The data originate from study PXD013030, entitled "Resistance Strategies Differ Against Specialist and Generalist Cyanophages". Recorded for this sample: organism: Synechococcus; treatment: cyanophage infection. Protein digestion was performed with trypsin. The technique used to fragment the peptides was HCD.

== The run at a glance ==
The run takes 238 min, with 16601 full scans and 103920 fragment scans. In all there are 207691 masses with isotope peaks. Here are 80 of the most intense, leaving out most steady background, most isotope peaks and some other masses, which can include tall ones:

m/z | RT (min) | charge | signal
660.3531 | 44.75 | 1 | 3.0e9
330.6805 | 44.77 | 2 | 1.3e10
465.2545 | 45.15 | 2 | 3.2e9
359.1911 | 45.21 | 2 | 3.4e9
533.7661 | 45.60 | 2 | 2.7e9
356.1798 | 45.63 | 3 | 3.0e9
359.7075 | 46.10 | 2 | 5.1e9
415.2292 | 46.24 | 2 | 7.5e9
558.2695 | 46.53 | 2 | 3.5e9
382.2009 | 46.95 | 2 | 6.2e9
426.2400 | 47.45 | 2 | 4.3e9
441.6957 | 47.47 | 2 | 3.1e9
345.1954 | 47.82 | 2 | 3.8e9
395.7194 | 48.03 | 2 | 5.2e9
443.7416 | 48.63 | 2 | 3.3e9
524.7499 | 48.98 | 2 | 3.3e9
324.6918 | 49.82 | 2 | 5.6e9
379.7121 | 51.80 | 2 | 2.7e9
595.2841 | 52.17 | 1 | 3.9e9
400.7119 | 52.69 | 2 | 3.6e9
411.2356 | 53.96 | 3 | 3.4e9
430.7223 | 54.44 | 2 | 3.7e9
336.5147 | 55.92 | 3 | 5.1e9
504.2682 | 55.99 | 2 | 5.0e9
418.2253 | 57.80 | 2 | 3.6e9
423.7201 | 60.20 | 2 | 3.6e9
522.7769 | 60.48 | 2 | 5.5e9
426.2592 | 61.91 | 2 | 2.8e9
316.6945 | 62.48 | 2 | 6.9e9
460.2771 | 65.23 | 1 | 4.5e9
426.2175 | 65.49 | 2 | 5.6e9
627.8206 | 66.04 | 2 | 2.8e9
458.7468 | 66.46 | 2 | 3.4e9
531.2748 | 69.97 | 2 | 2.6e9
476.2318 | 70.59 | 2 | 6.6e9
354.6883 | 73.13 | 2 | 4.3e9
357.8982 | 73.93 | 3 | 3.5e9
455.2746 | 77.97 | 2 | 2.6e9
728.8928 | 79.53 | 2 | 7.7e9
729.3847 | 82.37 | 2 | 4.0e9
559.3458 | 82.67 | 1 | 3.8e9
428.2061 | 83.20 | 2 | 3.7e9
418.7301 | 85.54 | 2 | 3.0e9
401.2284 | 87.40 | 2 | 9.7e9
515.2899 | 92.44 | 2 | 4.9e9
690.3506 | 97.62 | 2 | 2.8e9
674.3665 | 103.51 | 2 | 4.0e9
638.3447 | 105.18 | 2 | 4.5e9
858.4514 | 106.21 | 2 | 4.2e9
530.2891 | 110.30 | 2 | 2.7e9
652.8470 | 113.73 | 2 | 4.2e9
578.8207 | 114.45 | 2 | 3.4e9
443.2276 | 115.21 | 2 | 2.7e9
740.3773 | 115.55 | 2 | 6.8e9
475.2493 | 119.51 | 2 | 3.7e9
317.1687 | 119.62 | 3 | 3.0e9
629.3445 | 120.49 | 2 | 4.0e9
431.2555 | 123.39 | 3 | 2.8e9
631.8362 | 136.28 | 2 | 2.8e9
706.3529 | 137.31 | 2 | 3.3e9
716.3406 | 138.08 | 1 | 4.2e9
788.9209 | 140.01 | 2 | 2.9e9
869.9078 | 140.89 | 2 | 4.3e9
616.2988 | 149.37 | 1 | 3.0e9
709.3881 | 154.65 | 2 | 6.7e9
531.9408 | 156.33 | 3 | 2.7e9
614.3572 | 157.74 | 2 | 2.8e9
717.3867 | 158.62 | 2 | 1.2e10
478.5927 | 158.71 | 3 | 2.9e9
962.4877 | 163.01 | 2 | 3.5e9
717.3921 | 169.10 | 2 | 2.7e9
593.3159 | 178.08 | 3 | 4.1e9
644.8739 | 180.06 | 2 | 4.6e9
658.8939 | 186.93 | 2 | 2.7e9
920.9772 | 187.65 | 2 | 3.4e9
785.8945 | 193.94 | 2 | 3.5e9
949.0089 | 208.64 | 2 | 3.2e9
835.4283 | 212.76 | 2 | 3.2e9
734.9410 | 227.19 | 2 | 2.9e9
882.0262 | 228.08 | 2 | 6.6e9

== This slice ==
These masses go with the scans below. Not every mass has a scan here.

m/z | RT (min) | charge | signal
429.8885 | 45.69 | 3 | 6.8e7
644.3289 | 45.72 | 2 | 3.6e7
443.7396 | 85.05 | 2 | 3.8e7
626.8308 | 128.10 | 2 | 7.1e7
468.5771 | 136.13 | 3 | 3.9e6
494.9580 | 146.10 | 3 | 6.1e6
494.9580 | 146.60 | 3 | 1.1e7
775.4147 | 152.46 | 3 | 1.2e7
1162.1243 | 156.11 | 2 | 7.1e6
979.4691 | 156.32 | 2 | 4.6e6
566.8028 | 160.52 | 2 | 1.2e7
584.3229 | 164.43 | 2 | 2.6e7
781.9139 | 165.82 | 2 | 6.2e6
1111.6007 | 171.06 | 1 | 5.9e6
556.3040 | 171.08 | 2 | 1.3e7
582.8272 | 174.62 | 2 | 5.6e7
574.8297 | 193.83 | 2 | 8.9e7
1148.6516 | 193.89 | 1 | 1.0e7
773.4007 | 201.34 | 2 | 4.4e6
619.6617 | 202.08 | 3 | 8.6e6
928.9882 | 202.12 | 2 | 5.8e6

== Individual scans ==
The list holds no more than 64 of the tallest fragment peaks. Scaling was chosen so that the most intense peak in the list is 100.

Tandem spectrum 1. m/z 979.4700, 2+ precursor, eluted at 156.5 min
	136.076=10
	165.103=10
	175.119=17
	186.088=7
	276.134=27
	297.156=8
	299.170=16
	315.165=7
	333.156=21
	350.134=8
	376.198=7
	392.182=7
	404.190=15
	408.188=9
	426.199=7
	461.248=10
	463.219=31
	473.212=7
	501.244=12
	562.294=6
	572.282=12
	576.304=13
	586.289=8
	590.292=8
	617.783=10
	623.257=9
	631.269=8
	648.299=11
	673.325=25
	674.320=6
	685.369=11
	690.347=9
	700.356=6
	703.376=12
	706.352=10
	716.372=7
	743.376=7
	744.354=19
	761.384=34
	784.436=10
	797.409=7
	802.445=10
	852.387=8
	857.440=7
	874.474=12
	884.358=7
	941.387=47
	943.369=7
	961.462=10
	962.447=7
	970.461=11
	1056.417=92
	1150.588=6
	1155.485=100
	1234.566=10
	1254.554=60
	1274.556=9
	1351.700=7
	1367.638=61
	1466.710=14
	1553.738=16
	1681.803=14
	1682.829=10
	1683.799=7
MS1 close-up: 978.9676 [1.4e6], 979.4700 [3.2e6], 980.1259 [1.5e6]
Possible identities:
1. FQGASVLVVN(deam)GNFGC(cam)GSSR via the M+1 peak, 90%
Explained peaks: y11 at 1155.485; y10 at 1056.417; y13 at 1367.638; y12 at 1254.554; y9 at 941.387; b2 at 276.134; b3 at 333.156; y1 at 175.119; y15 at 1553.738; b4 at 404.190; y17 at 1681.803; y14 at 1466.710; b6-H2O at 572.282; b7 at 703.376; b7-H2O at 685.369; parent-NH3++ at 970.461; b8-H2O at 784.436; b8 at 802.445; y6 at 623.257; b6 at 590.292; int GASV at 315.165; a4 at 376.198; int QG at 186.088; b5-H2O at 473.212

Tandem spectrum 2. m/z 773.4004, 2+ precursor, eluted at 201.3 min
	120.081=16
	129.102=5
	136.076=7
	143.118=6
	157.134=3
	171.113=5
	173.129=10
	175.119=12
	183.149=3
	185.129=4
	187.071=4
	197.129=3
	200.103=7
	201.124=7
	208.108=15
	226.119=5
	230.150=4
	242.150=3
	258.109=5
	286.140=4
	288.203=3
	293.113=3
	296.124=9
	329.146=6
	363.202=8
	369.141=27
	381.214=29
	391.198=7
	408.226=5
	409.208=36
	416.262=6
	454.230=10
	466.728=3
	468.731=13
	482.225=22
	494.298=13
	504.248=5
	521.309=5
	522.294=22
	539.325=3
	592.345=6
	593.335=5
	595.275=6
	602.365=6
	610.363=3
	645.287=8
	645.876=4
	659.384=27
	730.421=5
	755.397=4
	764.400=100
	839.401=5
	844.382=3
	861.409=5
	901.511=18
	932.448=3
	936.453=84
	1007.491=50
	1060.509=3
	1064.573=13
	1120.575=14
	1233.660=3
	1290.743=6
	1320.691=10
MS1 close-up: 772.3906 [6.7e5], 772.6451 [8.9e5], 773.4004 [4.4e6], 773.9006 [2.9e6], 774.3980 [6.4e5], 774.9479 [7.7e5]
Possible identities:
1. (pyro)-QAADLYELGSVQLR, 99%
Explained peaks: parent-H2O++ at 764.400; b4 at 369.141; y6 at 659.384; b5 at 482.225; y8 at 901.511; y9 at 1064.573; y1 at 175.119; a5 at 454.230; b6 at 645.287; Y immonium at 136.076; y3 at 416.262; y5 at 602.365; int AAD at 258.109; a3 at 226.119; y2 at 288.203

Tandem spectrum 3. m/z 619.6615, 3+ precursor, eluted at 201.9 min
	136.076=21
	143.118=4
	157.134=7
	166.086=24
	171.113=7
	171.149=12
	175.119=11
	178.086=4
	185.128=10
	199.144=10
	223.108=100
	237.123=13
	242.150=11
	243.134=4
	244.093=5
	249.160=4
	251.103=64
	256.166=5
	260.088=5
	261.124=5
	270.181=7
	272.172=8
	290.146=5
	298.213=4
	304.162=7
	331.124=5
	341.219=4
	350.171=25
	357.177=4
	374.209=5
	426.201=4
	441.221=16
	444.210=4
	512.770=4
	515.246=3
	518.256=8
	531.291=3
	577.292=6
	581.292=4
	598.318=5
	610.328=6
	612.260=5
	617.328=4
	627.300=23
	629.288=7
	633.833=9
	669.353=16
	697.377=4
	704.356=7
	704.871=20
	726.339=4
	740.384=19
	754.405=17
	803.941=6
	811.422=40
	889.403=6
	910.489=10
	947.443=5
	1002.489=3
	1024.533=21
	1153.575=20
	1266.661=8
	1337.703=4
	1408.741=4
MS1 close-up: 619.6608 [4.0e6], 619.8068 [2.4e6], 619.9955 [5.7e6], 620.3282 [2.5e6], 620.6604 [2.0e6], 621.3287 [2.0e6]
Possible identities:
1. SYVVAALENVALWHER, 99%
Explained peaks: a2 at 223.108; b2 at 251.103; y6 at 811.422; b3 at 350.171; y4 at 627.300; y8 at 1024.533; Y immonium at 136.076; y9 at 1153.575; y12++ at 704.871; y5 at 740.384; y13++ at 754.405; y11++ at 669.353; y3 at 441.221; int VV-CO at 171.149; int VAA at 242.150; y1 at 175.119; y7 at 910.489; int AL at 185.128; int VV at 199.144; y10++ at 633.833; y10 at 1266.661; int AL-CO at 157.134; int VVA at 270.181; y2 at 304.162; int VA at 171.113; y14++ at 803.941; y9++ at 577.292; int EN at 244.093; int AAL at 256.166; int LEN at 357.177; int VVAA at 341.219; int LE at 243.134; int VA-CO at 143.118; y11 at 1337.703; y12 at 1408.741; y8++ at 512.770

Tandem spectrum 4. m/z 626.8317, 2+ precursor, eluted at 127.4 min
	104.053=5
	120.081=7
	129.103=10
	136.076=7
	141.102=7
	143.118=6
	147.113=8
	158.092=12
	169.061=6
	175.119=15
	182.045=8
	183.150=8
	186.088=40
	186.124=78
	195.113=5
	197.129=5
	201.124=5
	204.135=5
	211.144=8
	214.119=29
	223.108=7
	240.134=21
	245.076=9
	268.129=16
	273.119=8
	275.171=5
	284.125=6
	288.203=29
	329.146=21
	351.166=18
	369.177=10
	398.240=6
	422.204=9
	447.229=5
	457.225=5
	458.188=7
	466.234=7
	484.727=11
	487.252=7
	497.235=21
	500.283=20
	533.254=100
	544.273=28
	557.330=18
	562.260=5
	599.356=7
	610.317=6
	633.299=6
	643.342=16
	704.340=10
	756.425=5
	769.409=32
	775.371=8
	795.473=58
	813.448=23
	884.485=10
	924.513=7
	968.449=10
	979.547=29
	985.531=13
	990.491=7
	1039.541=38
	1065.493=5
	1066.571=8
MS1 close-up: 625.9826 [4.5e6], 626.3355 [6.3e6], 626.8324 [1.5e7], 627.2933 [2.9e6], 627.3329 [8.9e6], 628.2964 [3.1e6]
Possible identities:
1. (cam)-GVDEPVVPDIR, 65%
Explained peaks: a2 at 186.124; y7 at 795.473; y9 at 1039.541; y2 at 288.203; b2 at 214.119; b3 at 329.146; y4 at 500.283; y1 at 175.119; y1-NH3 at 158.092; y8 at 924.513; b4 at 458.188; y5 at 599.356; y7++ at 398.240

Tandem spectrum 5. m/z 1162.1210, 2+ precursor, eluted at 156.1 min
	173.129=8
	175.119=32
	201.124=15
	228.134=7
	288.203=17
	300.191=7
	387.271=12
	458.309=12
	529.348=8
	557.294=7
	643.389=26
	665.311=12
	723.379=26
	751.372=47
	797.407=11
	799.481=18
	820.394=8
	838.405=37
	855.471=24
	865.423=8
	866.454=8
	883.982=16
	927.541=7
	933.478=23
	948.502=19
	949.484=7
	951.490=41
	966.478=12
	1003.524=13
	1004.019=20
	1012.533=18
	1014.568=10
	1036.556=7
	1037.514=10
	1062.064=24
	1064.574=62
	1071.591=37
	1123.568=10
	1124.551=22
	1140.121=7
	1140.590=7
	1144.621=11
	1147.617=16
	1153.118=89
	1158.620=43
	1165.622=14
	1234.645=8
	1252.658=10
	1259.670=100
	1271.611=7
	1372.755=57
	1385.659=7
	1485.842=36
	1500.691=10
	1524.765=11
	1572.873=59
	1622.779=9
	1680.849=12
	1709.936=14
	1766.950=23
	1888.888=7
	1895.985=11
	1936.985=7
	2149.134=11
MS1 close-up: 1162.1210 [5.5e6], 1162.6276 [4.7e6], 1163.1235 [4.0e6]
Possible identities:
1. SLVQEGHSLITSGSQGVNAAVIR, 99%
Explained peaks: y13 at 1259.670; parent-H2O++ at 1153.118; b10 at 1064.574; y16 at 1572.873; y14 at 1372.755; b7 at 751.372; y12 at 1158.620; b9 at 951.490; b8 at 838.405; y11 at 1071.591; y15 at 1485.842; y1 at 175.119; a7 at 723.379; y6 at 643.389; y21++ at 1062.064; y17++ at 855.471; b19++ at 933.478; y18 at 1766.950; y20-NH3++ at 1004.019; y19++ at 948.502; y20++ at 1012.533; y8 at 799.481; y2 at 288.203; b11-H2O at 1147.617; y18++ at 883.982; b2 at 201.124; b11 at 1165.622; y17 at 1709.936; y20-H2O++ at 1003.524; b17 at 1680.849; y3 at 387.271; y4 at 458.309; b15 at 1524.765; y19 at 1895.985; b22 at 2149.134; y10 at 1014.568; b12 at 1252.658; y5 at 529.348; b8-H2O at 820.394; a2 at 173.129; b12-H2O at 1234.645; b3 at 300.191; b5 at 557.294; b20 at 1936.985; y9 at 927.541; int VQ at 228.134

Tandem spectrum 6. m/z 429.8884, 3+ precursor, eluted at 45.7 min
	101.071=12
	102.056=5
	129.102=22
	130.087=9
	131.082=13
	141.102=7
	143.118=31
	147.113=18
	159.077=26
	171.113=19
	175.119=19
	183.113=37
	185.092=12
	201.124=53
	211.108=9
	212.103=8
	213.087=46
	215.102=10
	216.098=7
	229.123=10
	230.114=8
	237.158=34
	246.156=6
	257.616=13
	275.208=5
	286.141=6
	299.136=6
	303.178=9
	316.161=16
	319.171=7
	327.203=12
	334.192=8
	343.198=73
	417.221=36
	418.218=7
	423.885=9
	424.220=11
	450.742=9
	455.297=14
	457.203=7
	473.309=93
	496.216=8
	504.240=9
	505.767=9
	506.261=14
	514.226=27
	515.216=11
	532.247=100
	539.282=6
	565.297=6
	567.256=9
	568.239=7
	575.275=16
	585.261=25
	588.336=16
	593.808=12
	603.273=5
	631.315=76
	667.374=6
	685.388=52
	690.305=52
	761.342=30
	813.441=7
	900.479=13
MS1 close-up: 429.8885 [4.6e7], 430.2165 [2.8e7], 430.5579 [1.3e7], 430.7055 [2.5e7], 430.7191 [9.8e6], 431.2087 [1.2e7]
Possible identities:
1. TGTQSGAPDPTKK, 99%
Explained peaks: y4 at 473.309; y6++ at 343.198; y6 at 685.388; int PD at 213.087; y4++ at 237.158; b6-H2O at 514.226; b2 at 159.077; b7-H2O at 585.261; y1-H2O at 129.102; y1 at 147.113; y5 at 588.336; y4-H2O at 455.297; y10-NH3++ at 506.261; a2 at 131.082; y9 at 900.479; int PTK at 327.203; y12++ at 593.808; int PD-CO at 185.092; Q immonium at 101.071; parent-H2O+++ isotope at 424.220; y10-H2O++ at 505.767; y1-NH3 at 130.087; parent-H2O+++ at 423.885; y9++ at 450.742; int TQ at 230.114; int TQ-H2O at 212.103; y6-H2O++ at 334.192; b5-H2O at 457.203; y8 at 813.441; int QS at 216.098; int PDPTK at 539.282; y11++ at 565.297; y6-H2O at 667.374; y2 at 275.208; b7 at 603.273
Apparently also in the isolation window: VADAEEAR, charge 2, m/z 430.71; its peaks: b2 at 171.113; y1 at 175.119; y2 at 246.156; b3 at 286.141; y4 at 504.240; y5 at 575.275; y6 at 690.305; y7 at 761.342

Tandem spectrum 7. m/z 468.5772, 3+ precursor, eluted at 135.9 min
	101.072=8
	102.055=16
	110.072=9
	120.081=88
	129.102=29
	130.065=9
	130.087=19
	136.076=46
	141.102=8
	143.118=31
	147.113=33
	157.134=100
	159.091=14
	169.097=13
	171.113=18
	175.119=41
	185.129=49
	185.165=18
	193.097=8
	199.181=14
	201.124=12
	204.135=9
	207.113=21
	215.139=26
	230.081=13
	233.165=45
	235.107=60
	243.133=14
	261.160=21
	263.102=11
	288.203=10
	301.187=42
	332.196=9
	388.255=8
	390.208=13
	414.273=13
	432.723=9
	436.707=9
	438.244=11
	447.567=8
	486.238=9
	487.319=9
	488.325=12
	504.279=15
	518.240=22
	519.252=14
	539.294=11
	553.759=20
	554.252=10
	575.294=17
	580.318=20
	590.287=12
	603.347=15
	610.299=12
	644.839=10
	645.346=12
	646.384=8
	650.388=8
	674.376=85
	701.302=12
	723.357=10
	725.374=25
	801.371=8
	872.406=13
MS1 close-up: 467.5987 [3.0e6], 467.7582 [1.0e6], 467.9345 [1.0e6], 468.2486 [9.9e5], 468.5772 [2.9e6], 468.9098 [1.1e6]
Possible identities:
1. ALLAYM(ox)WTHPGK, 99%
Explained peaks: a2 at 157.134; b2 at 185.129; Y immonium at 136.076; y3 at 301.187; y1 at 147.113; y1-H2O at 129.102; y6 at 725.374; y8++ at 518.240; y9++ at 553.759; y1-NH3 at 130.087; W immonium at 159.091; y7 at 872.406; y10++ at 610.299; y4 at 438.244; y5 at 539.294; y7++ at 436.707; H immonium at 110.072; y2 at 204.135; y8-CH4SO++ at 486.238

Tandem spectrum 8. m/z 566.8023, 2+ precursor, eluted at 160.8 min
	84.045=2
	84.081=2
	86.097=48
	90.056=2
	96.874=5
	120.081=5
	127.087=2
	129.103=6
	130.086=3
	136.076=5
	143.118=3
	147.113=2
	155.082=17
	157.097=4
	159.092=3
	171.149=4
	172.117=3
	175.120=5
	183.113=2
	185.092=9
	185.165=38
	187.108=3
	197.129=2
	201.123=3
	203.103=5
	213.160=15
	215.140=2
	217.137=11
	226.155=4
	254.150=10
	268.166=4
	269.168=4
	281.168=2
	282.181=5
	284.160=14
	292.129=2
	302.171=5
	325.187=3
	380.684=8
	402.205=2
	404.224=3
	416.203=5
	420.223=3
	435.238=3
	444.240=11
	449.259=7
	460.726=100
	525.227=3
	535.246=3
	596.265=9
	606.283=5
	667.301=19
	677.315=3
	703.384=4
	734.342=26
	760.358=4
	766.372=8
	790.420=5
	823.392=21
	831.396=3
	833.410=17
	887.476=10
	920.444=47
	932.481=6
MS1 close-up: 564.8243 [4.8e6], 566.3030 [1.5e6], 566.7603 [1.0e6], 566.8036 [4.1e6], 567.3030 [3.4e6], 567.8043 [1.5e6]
Possible identities:
1. VLPGVAALNDAA, carrying a sodium ion in place of a proton (+21.982 Da) at an undetermined site, 90%
Explained peaks: L/I immonium at 86.097; y10 at 920.444; a2 at 185.165; y9 at 823.392; y7 at 667.301; b2 at 213.160; int PGV at 254.150; y6 at 596.265; y8 at 766.372; int LPG at 268.166; y5 at 525.227; int PGVA at 325.187; y1 at 90.056

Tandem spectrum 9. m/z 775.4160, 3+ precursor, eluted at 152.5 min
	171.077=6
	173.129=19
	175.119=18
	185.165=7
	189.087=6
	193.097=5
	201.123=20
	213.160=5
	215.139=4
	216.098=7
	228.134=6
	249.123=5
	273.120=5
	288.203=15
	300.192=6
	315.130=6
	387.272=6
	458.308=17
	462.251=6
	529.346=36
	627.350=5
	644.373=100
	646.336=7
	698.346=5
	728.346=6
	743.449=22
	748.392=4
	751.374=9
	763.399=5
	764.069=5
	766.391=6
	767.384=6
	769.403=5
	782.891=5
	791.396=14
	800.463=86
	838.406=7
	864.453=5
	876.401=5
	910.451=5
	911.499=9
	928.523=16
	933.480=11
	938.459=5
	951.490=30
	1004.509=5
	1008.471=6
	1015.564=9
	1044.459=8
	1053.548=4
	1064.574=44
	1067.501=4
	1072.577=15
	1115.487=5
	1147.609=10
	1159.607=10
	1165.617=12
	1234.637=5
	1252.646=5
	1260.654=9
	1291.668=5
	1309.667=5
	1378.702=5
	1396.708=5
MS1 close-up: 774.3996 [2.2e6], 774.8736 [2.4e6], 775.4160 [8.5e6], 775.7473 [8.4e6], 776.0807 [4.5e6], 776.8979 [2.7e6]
Against scan 5, the neutral mass is about 1.00 Da heavier. The peaks in common include scan 5's b10, b11, b12, y1, y2, y3, y4 and y5. Moved by the same mass: that scan's y6 to 644.373, y8 to 800.463, y9 to 928.523, y11 to 1072.577, y12 to 1159.607.
Possible identities:
1. SLVQEGHSLITSGSQGVN(deam)AAVIR, 99%
Explained peaks: y6 at 644.373; y8 at 800.463; b10 at 1064.574; y5 at 529.346; b9 at 951.490; y7 at 743.449; b2 at 201.123; a2 at 173.129; y1 at 175.119; y4 at 458.308; y9 at 928.523; y2 at 288.203; y11 at 1072.577; b16++ at 791.396; b11 at 1165.617; b9-H2O at 933.480; b11-H2O at 1147.609; y12 at 1159.607; y13 at 1260.654; b7 at 751.374; y9-NH3 at 911.499; b8 at 838.406; int LV-CO at 185.165; b13-H2O++ at 646.336; int SQ at 216.098; b3 at 300.192; int QEG at 315.130; int TS at 189.087; int VQ at 228.134; int TS-H2O at 171.077; y3 at 387.272; b14-H2O at 1378.702; b13 at 1309.667; b12 at 1252.646; int GSQ at 273.120; b12-H2O at 1234.637; b14 at 1396.708; parent-H2O+++ at 769.403; b16-NH3++ at 782.891; int LV at 213.160; y6-NH3 at 627.350; y20-NH3++ at 1004.509; b13-H2O at 1291.668; int IT at 215.139; y21-H2O++ at 1053.548

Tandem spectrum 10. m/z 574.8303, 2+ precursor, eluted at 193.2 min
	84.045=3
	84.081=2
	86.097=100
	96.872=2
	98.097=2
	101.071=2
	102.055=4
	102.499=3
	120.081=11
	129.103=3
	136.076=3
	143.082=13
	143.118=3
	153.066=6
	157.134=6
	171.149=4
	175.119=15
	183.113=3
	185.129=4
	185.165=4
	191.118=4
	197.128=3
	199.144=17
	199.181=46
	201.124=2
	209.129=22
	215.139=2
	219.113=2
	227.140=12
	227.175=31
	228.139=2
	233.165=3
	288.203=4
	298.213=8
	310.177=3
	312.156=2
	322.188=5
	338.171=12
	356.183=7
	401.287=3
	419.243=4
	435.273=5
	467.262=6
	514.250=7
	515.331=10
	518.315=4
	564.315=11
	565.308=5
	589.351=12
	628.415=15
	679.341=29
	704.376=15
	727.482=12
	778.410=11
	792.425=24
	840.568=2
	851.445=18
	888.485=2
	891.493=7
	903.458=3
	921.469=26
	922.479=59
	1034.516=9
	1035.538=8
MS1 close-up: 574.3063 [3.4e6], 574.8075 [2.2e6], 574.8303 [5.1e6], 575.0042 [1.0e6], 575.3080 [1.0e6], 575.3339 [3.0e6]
Possible identities:
1. LLAFDAVMLR, 99%
Explained peaks: L/I immonium at 86.097; y8 at 922.479; a2 at 199.181; b2 at 227.175; y7 at 851.445; y1 at 175.119; y6 at 704.376; y5 at 589.351; F immonium at 120.081; b3 at 298.213; int LA-CO at 157.134; int AF-CO at 191.118; y4 at 518.315; y3 at 419.243; y2 at 288.203; int LA at 185.129; int AF at 219.113

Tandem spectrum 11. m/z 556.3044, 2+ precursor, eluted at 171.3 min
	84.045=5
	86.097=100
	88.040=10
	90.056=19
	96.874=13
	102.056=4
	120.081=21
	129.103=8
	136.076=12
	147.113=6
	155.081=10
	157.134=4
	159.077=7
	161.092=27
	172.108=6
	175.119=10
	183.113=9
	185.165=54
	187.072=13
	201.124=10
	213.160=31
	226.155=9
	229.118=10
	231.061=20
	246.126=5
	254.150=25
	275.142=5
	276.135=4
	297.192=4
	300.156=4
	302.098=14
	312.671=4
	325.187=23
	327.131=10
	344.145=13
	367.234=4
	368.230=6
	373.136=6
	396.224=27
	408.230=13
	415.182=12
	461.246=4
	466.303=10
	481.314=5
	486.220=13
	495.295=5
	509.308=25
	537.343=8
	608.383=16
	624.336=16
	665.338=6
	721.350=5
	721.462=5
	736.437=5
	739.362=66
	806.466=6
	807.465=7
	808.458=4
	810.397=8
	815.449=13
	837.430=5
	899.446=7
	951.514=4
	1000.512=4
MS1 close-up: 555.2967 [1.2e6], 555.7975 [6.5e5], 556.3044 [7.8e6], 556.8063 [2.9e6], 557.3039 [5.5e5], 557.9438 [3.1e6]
Relative to scan 8, this peptide measures about 21.00 Da lighter. Shared peaks include scan 8's b2 and y1. Moved by the same mass: scan 8's y10 to 899.446.
Possible identities:
1. VLPGVAALN(deam)DAA, 98%
Explained peaks: L/I immonium at 86.097; a2 at 185.165; b2 at 213.160; y2 at 161.092; int PGVAA at 396.224; int PGV at 254.150; int PGVAAL at 509.308; int PGVA at 325.187; y1 at 90.056; b7 at 608.383; int N(deam)DA at 302.098; y5-H2O at 486.220; int LN(deam)D at 344.145; int ALN(deam)D at 415.182; D immonium at 88.040; b5 at 466.303; b6 at 537.343; y10 at 899.446; y4-H2O at 373.136; b8 at 721.462; b10 at 951.514; int ALN(deam) at 300.156; b4 at 367.234

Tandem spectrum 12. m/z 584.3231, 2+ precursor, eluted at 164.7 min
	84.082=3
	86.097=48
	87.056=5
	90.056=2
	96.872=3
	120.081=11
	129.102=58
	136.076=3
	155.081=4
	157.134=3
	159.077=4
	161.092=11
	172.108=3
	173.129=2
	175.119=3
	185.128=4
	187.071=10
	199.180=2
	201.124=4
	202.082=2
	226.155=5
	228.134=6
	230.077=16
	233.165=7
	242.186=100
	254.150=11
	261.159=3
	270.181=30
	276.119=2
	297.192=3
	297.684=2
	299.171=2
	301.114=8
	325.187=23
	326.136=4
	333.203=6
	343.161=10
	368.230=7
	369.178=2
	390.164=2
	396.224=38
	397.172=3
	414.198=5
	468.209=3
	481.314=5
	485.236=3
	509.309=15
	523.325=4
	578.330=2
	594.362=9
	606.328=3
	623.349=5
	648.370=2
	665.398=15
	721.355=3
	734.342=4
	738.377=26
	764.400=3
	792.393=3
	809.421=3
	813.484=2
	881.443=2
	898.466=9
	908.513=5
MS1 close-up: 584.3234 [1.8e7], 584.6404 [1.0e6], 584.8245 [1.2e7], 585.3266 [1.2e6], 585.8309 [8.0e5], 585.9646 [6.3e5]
Possible identities:
1. (cam)-VLPGVAALNDAA, 65%
Explained peaks: a2 at 242.186; a1 at 129.102; L/I immonium at 86.097; int PGVAA at 396.224; b2 at 270.181; int PGVA at 325.187; int ND at 230.077; b7 at 665.398; int PGVAAL at 509.309; int PGV at 254.150; y2 at 161.092; int LND at 343.161; int DA at 187.071; y10 at 898.466; b6 at 594.362; int NDA at 301.114; int LN at 228.134; int ALND at 414.198; N immonium at 87.056; b5 at 523.325; int PG at 155.081; int DA-CO at 159.077; int AL at 185.128; y5-H2O at 485.236; int AL-CO at 157.134; int ND-CO at 202.082; y4 at 390.164; y3 at 276.119; int ALN at 299.171; y10-NH3 at 881.443; y1 at 90.056

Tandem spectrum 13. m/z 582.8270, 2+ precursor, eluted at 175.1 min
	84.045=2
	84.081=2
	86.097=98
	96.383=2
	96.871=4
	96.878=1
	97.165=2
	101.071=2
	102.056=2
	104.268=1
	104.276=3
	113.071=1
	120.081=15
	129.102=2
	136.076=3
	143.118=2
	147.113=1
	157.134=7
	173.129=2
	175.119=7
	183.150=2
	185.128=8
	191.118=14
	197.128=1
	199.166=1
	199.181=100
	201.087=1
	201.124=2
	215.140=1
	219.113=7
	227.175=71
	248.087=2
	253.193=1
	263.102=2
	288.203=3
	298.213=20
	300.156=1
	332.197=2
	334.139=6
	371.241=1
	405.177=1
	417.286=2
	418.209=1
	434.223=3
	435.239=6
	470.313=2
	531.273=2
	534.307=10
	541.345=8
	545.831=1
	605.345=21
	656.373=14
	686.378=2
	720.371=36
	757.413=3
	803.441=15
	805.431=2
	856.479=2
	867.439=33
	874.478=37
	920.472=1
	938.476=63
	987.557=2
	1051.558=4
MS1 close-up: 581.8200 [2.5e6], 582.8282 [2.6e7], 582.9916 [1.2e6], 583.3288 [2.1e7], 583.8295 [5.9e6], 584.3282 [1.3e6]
Compared with scan 10, this peptide measures about 15.99 Da heavier. Shared peaks include that scan's b2, b3, y1 and y2. Shifted by that mass: scan 10's y3 to 435.239, y4 to 534.307, y5 to 605.345, y6 to 720.371, y7 to 867.439.
Possible identities:
1. LLAFDAVM(ox)LR, 99%
Explained peaks: a2 at 199.181; L/I immonium at 86.097; b2 at 227.175; y8 at 938.476; y8-CH4SO at 874.478; y6 at 720.371; y7 at 867.439; y5 at 605.345; b3 at 298.213; y7-CH4SO at 803.441; F immonium at 120.081; int AF-CO at 191.118; y6-CH4SO at 656.373; y4 at 534.307; int LA at 185.128; y5-CH4SO at 541.345; int LA-CO at 157.134; y1 at 175.119; int AF at 219.113; y3 at 435.239; int AFD at 334.139; y9 at 1051.558; y2 at 288.203; y7++ at 434.223; y9-CH4SO at 987.557; int FD at 263.102; int LAF at 332.197; int AFDA at 405.177; y8-H2O at 920.472; y3-NH3 at 418.209; y3-CH4SO at 371.241

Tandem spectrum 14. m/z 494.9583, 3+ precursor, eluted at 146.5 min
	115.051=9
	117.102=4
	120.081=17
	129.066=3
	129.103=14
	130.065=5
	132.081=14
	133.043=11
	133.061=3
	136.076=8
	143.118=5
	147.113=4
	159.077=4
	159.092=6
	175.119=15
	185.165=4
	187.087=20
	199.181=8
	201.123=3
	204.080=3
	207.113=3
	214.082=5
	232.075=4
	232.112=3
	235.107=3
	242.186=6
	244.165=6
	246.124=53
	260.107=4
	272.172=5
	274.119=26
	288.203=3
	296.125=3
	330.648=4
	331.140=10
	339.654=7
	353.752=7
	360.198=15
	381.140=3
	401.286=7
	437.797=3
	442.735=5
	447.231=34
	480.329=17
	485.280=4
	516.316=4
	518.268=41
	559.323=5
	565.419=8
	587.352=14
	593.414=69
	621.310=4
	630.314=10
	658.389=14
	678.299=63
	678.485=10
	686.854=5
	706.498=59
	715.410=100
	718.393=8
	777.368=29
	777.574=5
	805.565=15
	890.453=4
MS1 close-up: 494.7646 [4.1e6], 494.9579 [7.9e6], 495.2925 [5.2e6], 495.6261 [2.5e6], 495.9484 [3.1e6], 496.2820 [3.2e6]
Possible identities:
1. RLPLLIVC(cam)ASGGAR, 99%
Explained peaks: b5 at 593.414; y7 at 678.299; b6 at 706.498; y6 at 518.268; y5 at 447.231; y8 at 777.368; b4 at 480.329; y4 at 360.198; b7 at 805.565; y1 at 175.119; C(cam) immonium at 133.043; y7-NH3++ at 331.140; int GG at 115.051; a5 at 565.419; y7++ at 339.654; b6++ at 353.752; a7 at 777.574; y9 at 890.453; int VC(cam) at 260.107; int AS at 159.077; y7-H2O++ at 330.648; int C(cam)A at 232.075; int GA at 129.066; int C(cam)A-CO at 204.080; b5-H2O++ at 288.203; int VC(cam)-CO at 232.112

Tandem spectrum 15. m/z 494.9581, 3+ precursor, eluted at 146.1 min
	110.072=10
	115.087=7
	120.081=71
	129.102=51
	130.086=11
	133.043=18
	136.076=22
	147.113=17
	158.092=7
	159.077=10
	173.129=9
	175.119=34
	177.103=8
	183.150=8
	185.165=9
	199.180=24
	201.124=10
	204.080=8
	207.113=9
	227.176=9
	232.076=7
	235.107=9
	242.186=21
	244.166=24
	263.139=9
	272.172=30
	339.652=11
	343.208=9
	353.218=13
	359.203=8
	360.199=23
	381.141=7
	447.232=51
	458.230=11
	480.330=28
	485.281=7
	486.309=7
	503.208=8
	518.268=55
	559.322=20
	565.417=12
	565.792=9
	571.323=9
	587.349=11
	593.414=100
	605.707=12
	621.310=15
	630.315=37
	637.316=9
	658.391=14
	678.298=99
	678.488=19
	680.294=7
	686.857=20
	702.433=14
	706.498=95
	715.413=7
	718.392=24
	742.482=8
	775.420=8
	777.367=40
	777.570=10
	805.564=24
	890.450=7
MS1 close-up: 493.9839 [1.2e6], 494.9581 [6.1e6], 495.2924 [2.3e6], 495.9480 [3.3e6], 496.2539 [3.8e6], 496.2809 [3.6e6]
The same precursor as scan 14 and at about the same time. Recurring here: that scan's y1, y4, y5, y6, y7, y7++, y8 and y9.
Possible identities:
1. RLPLLIVC(cam)ASGGAR, 99%
Explained peaks: b5 at 593.414; y7 at 678.298; b6 at 706.498; y6 at 518.268; y5 at 447.232; y8 at 777.367; y1 at 175.119; b4 at 480.330; int LL-CO at 199.180; b7 at 805.564; y4 at 360.199; C(cam) immonium at 133.043; a5 at 565.417; y7++ at 339.652; int AS at 159.077; a7 at 777.570; int LL at 227.176; int C(cam)A-CO at 204.080; y9 at 890.450; y1-NH3 at 158.092; int C(cam)A at 232.076

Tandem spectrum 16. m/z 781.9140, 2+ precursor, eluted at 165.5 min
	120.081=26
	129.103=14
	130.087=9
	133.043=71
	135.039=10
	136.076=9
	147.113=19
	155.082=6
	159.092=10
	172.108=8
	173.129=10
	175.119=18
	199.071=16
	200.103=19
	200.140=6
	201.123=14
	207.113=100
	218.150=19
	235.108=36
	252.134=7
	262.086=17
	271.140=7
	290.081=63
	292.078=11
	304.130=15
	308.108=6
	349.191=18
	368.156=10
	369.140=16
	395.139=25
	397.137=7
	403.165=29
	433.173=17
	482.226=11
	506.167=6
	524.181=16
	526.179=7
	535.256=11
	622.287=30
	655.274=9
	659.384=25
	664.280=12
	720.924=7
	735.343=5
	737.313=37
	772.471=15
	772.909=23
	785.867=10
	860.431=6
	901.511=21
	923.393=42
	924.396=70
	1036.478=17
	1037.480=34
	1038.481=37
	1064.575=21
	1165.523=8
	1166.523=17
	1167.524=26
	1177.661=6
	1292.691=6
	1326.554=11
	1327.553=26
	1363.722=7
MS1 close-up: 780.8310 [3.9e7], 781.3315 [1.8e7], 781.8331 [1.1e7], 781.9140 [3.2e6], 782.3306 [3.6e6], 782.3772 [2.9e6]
Compared with scan 2, the neutral mass is about 17.03 Da heavier. Recurring here: that scan's y1, y6, y8 and y9.
Possible identities:
1. QAADLYELGSVQLR, 99%
Explained peaks: y6 at 659.384; parent-H2O++ at 772.909; y9 at 1064.575; y8 at 901.511; b2 at 200.103; y1 at 175.119; b4-NH3 at 369.140; y7 at 772.471; b5-NH3 at 482.226; b4-H2O at 368.156; Y immonium at 136.076; a2 at 172.108; y12 at 1363.722; b3 at 271.140; y11 at 1292.691; y10 at 1177.661
Apparently also in the isolation window: SFC(cam)ELWDSGEMAK, charge 2, m/z 780.33; its peaks: y1 at 147.113; y2 at 218.150; b2 at 235.108; y3 at 349.191; b3 at 395.139; b4 at 524.181; y5 at 535.256; y6 at 622.287; y7 at 737.313; y8 at 923.393; y9 at 1036.478; y10 at 1165.523

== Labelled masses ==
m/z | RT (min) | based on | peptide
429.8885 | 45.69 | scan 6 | TGTQSGAPDPTKK
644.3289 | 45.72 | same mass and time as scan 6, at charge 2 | TGTQSGAPDPTKK
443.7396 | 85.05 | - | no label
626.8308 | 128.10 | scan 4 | (cam)-GVDEPVVPDIR (uncertain)
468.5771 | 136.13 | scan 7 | ALLAYM(ox)WTHPGK
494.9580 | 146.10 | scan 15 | RLPLLIVC(cam)ASGGAR
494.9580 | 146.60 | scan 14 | RLPLLIVC(cam)ASGGAR
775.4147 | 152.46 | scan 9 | SLVQEGHSLITSGSQGVN(deam)AAVIR
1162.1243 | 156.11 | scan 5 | SLVQEGHSLITSGSQGVNAAVIR
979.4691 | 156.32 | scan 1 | FQGASVLVVN(deam)GNFGC(cam)GSSR via the M+1 peak
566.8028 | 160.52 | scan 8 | VLPGVAALNDAA and a sodium ion in place of a proton (+21.982 Da), position not fixed by the fragments
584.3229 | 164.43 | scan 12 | (cam)-VLPGVAALNDAA (uncertain)
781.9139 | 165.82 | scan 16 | QAADLYELGSVQLR
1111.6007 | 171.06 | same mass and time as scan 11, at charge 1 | VLPGVAALN(deam)DAA
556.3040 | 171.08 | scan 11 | VLPGVAALN(deam)DAA
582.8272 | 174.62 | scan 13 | LLAFDAVM(ox)LR
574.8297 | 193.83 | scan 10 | LLAFDAVMLR
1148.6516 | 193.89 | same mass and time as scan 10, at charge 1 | LLAFDAVMLR
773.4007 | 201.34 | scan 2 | (pyro)-QAADLYELGSVQLR
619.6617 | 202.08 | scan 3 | SYVVAALENVALWHER
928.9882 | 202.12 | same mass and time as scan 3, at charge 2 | SYVVAALENVALWHER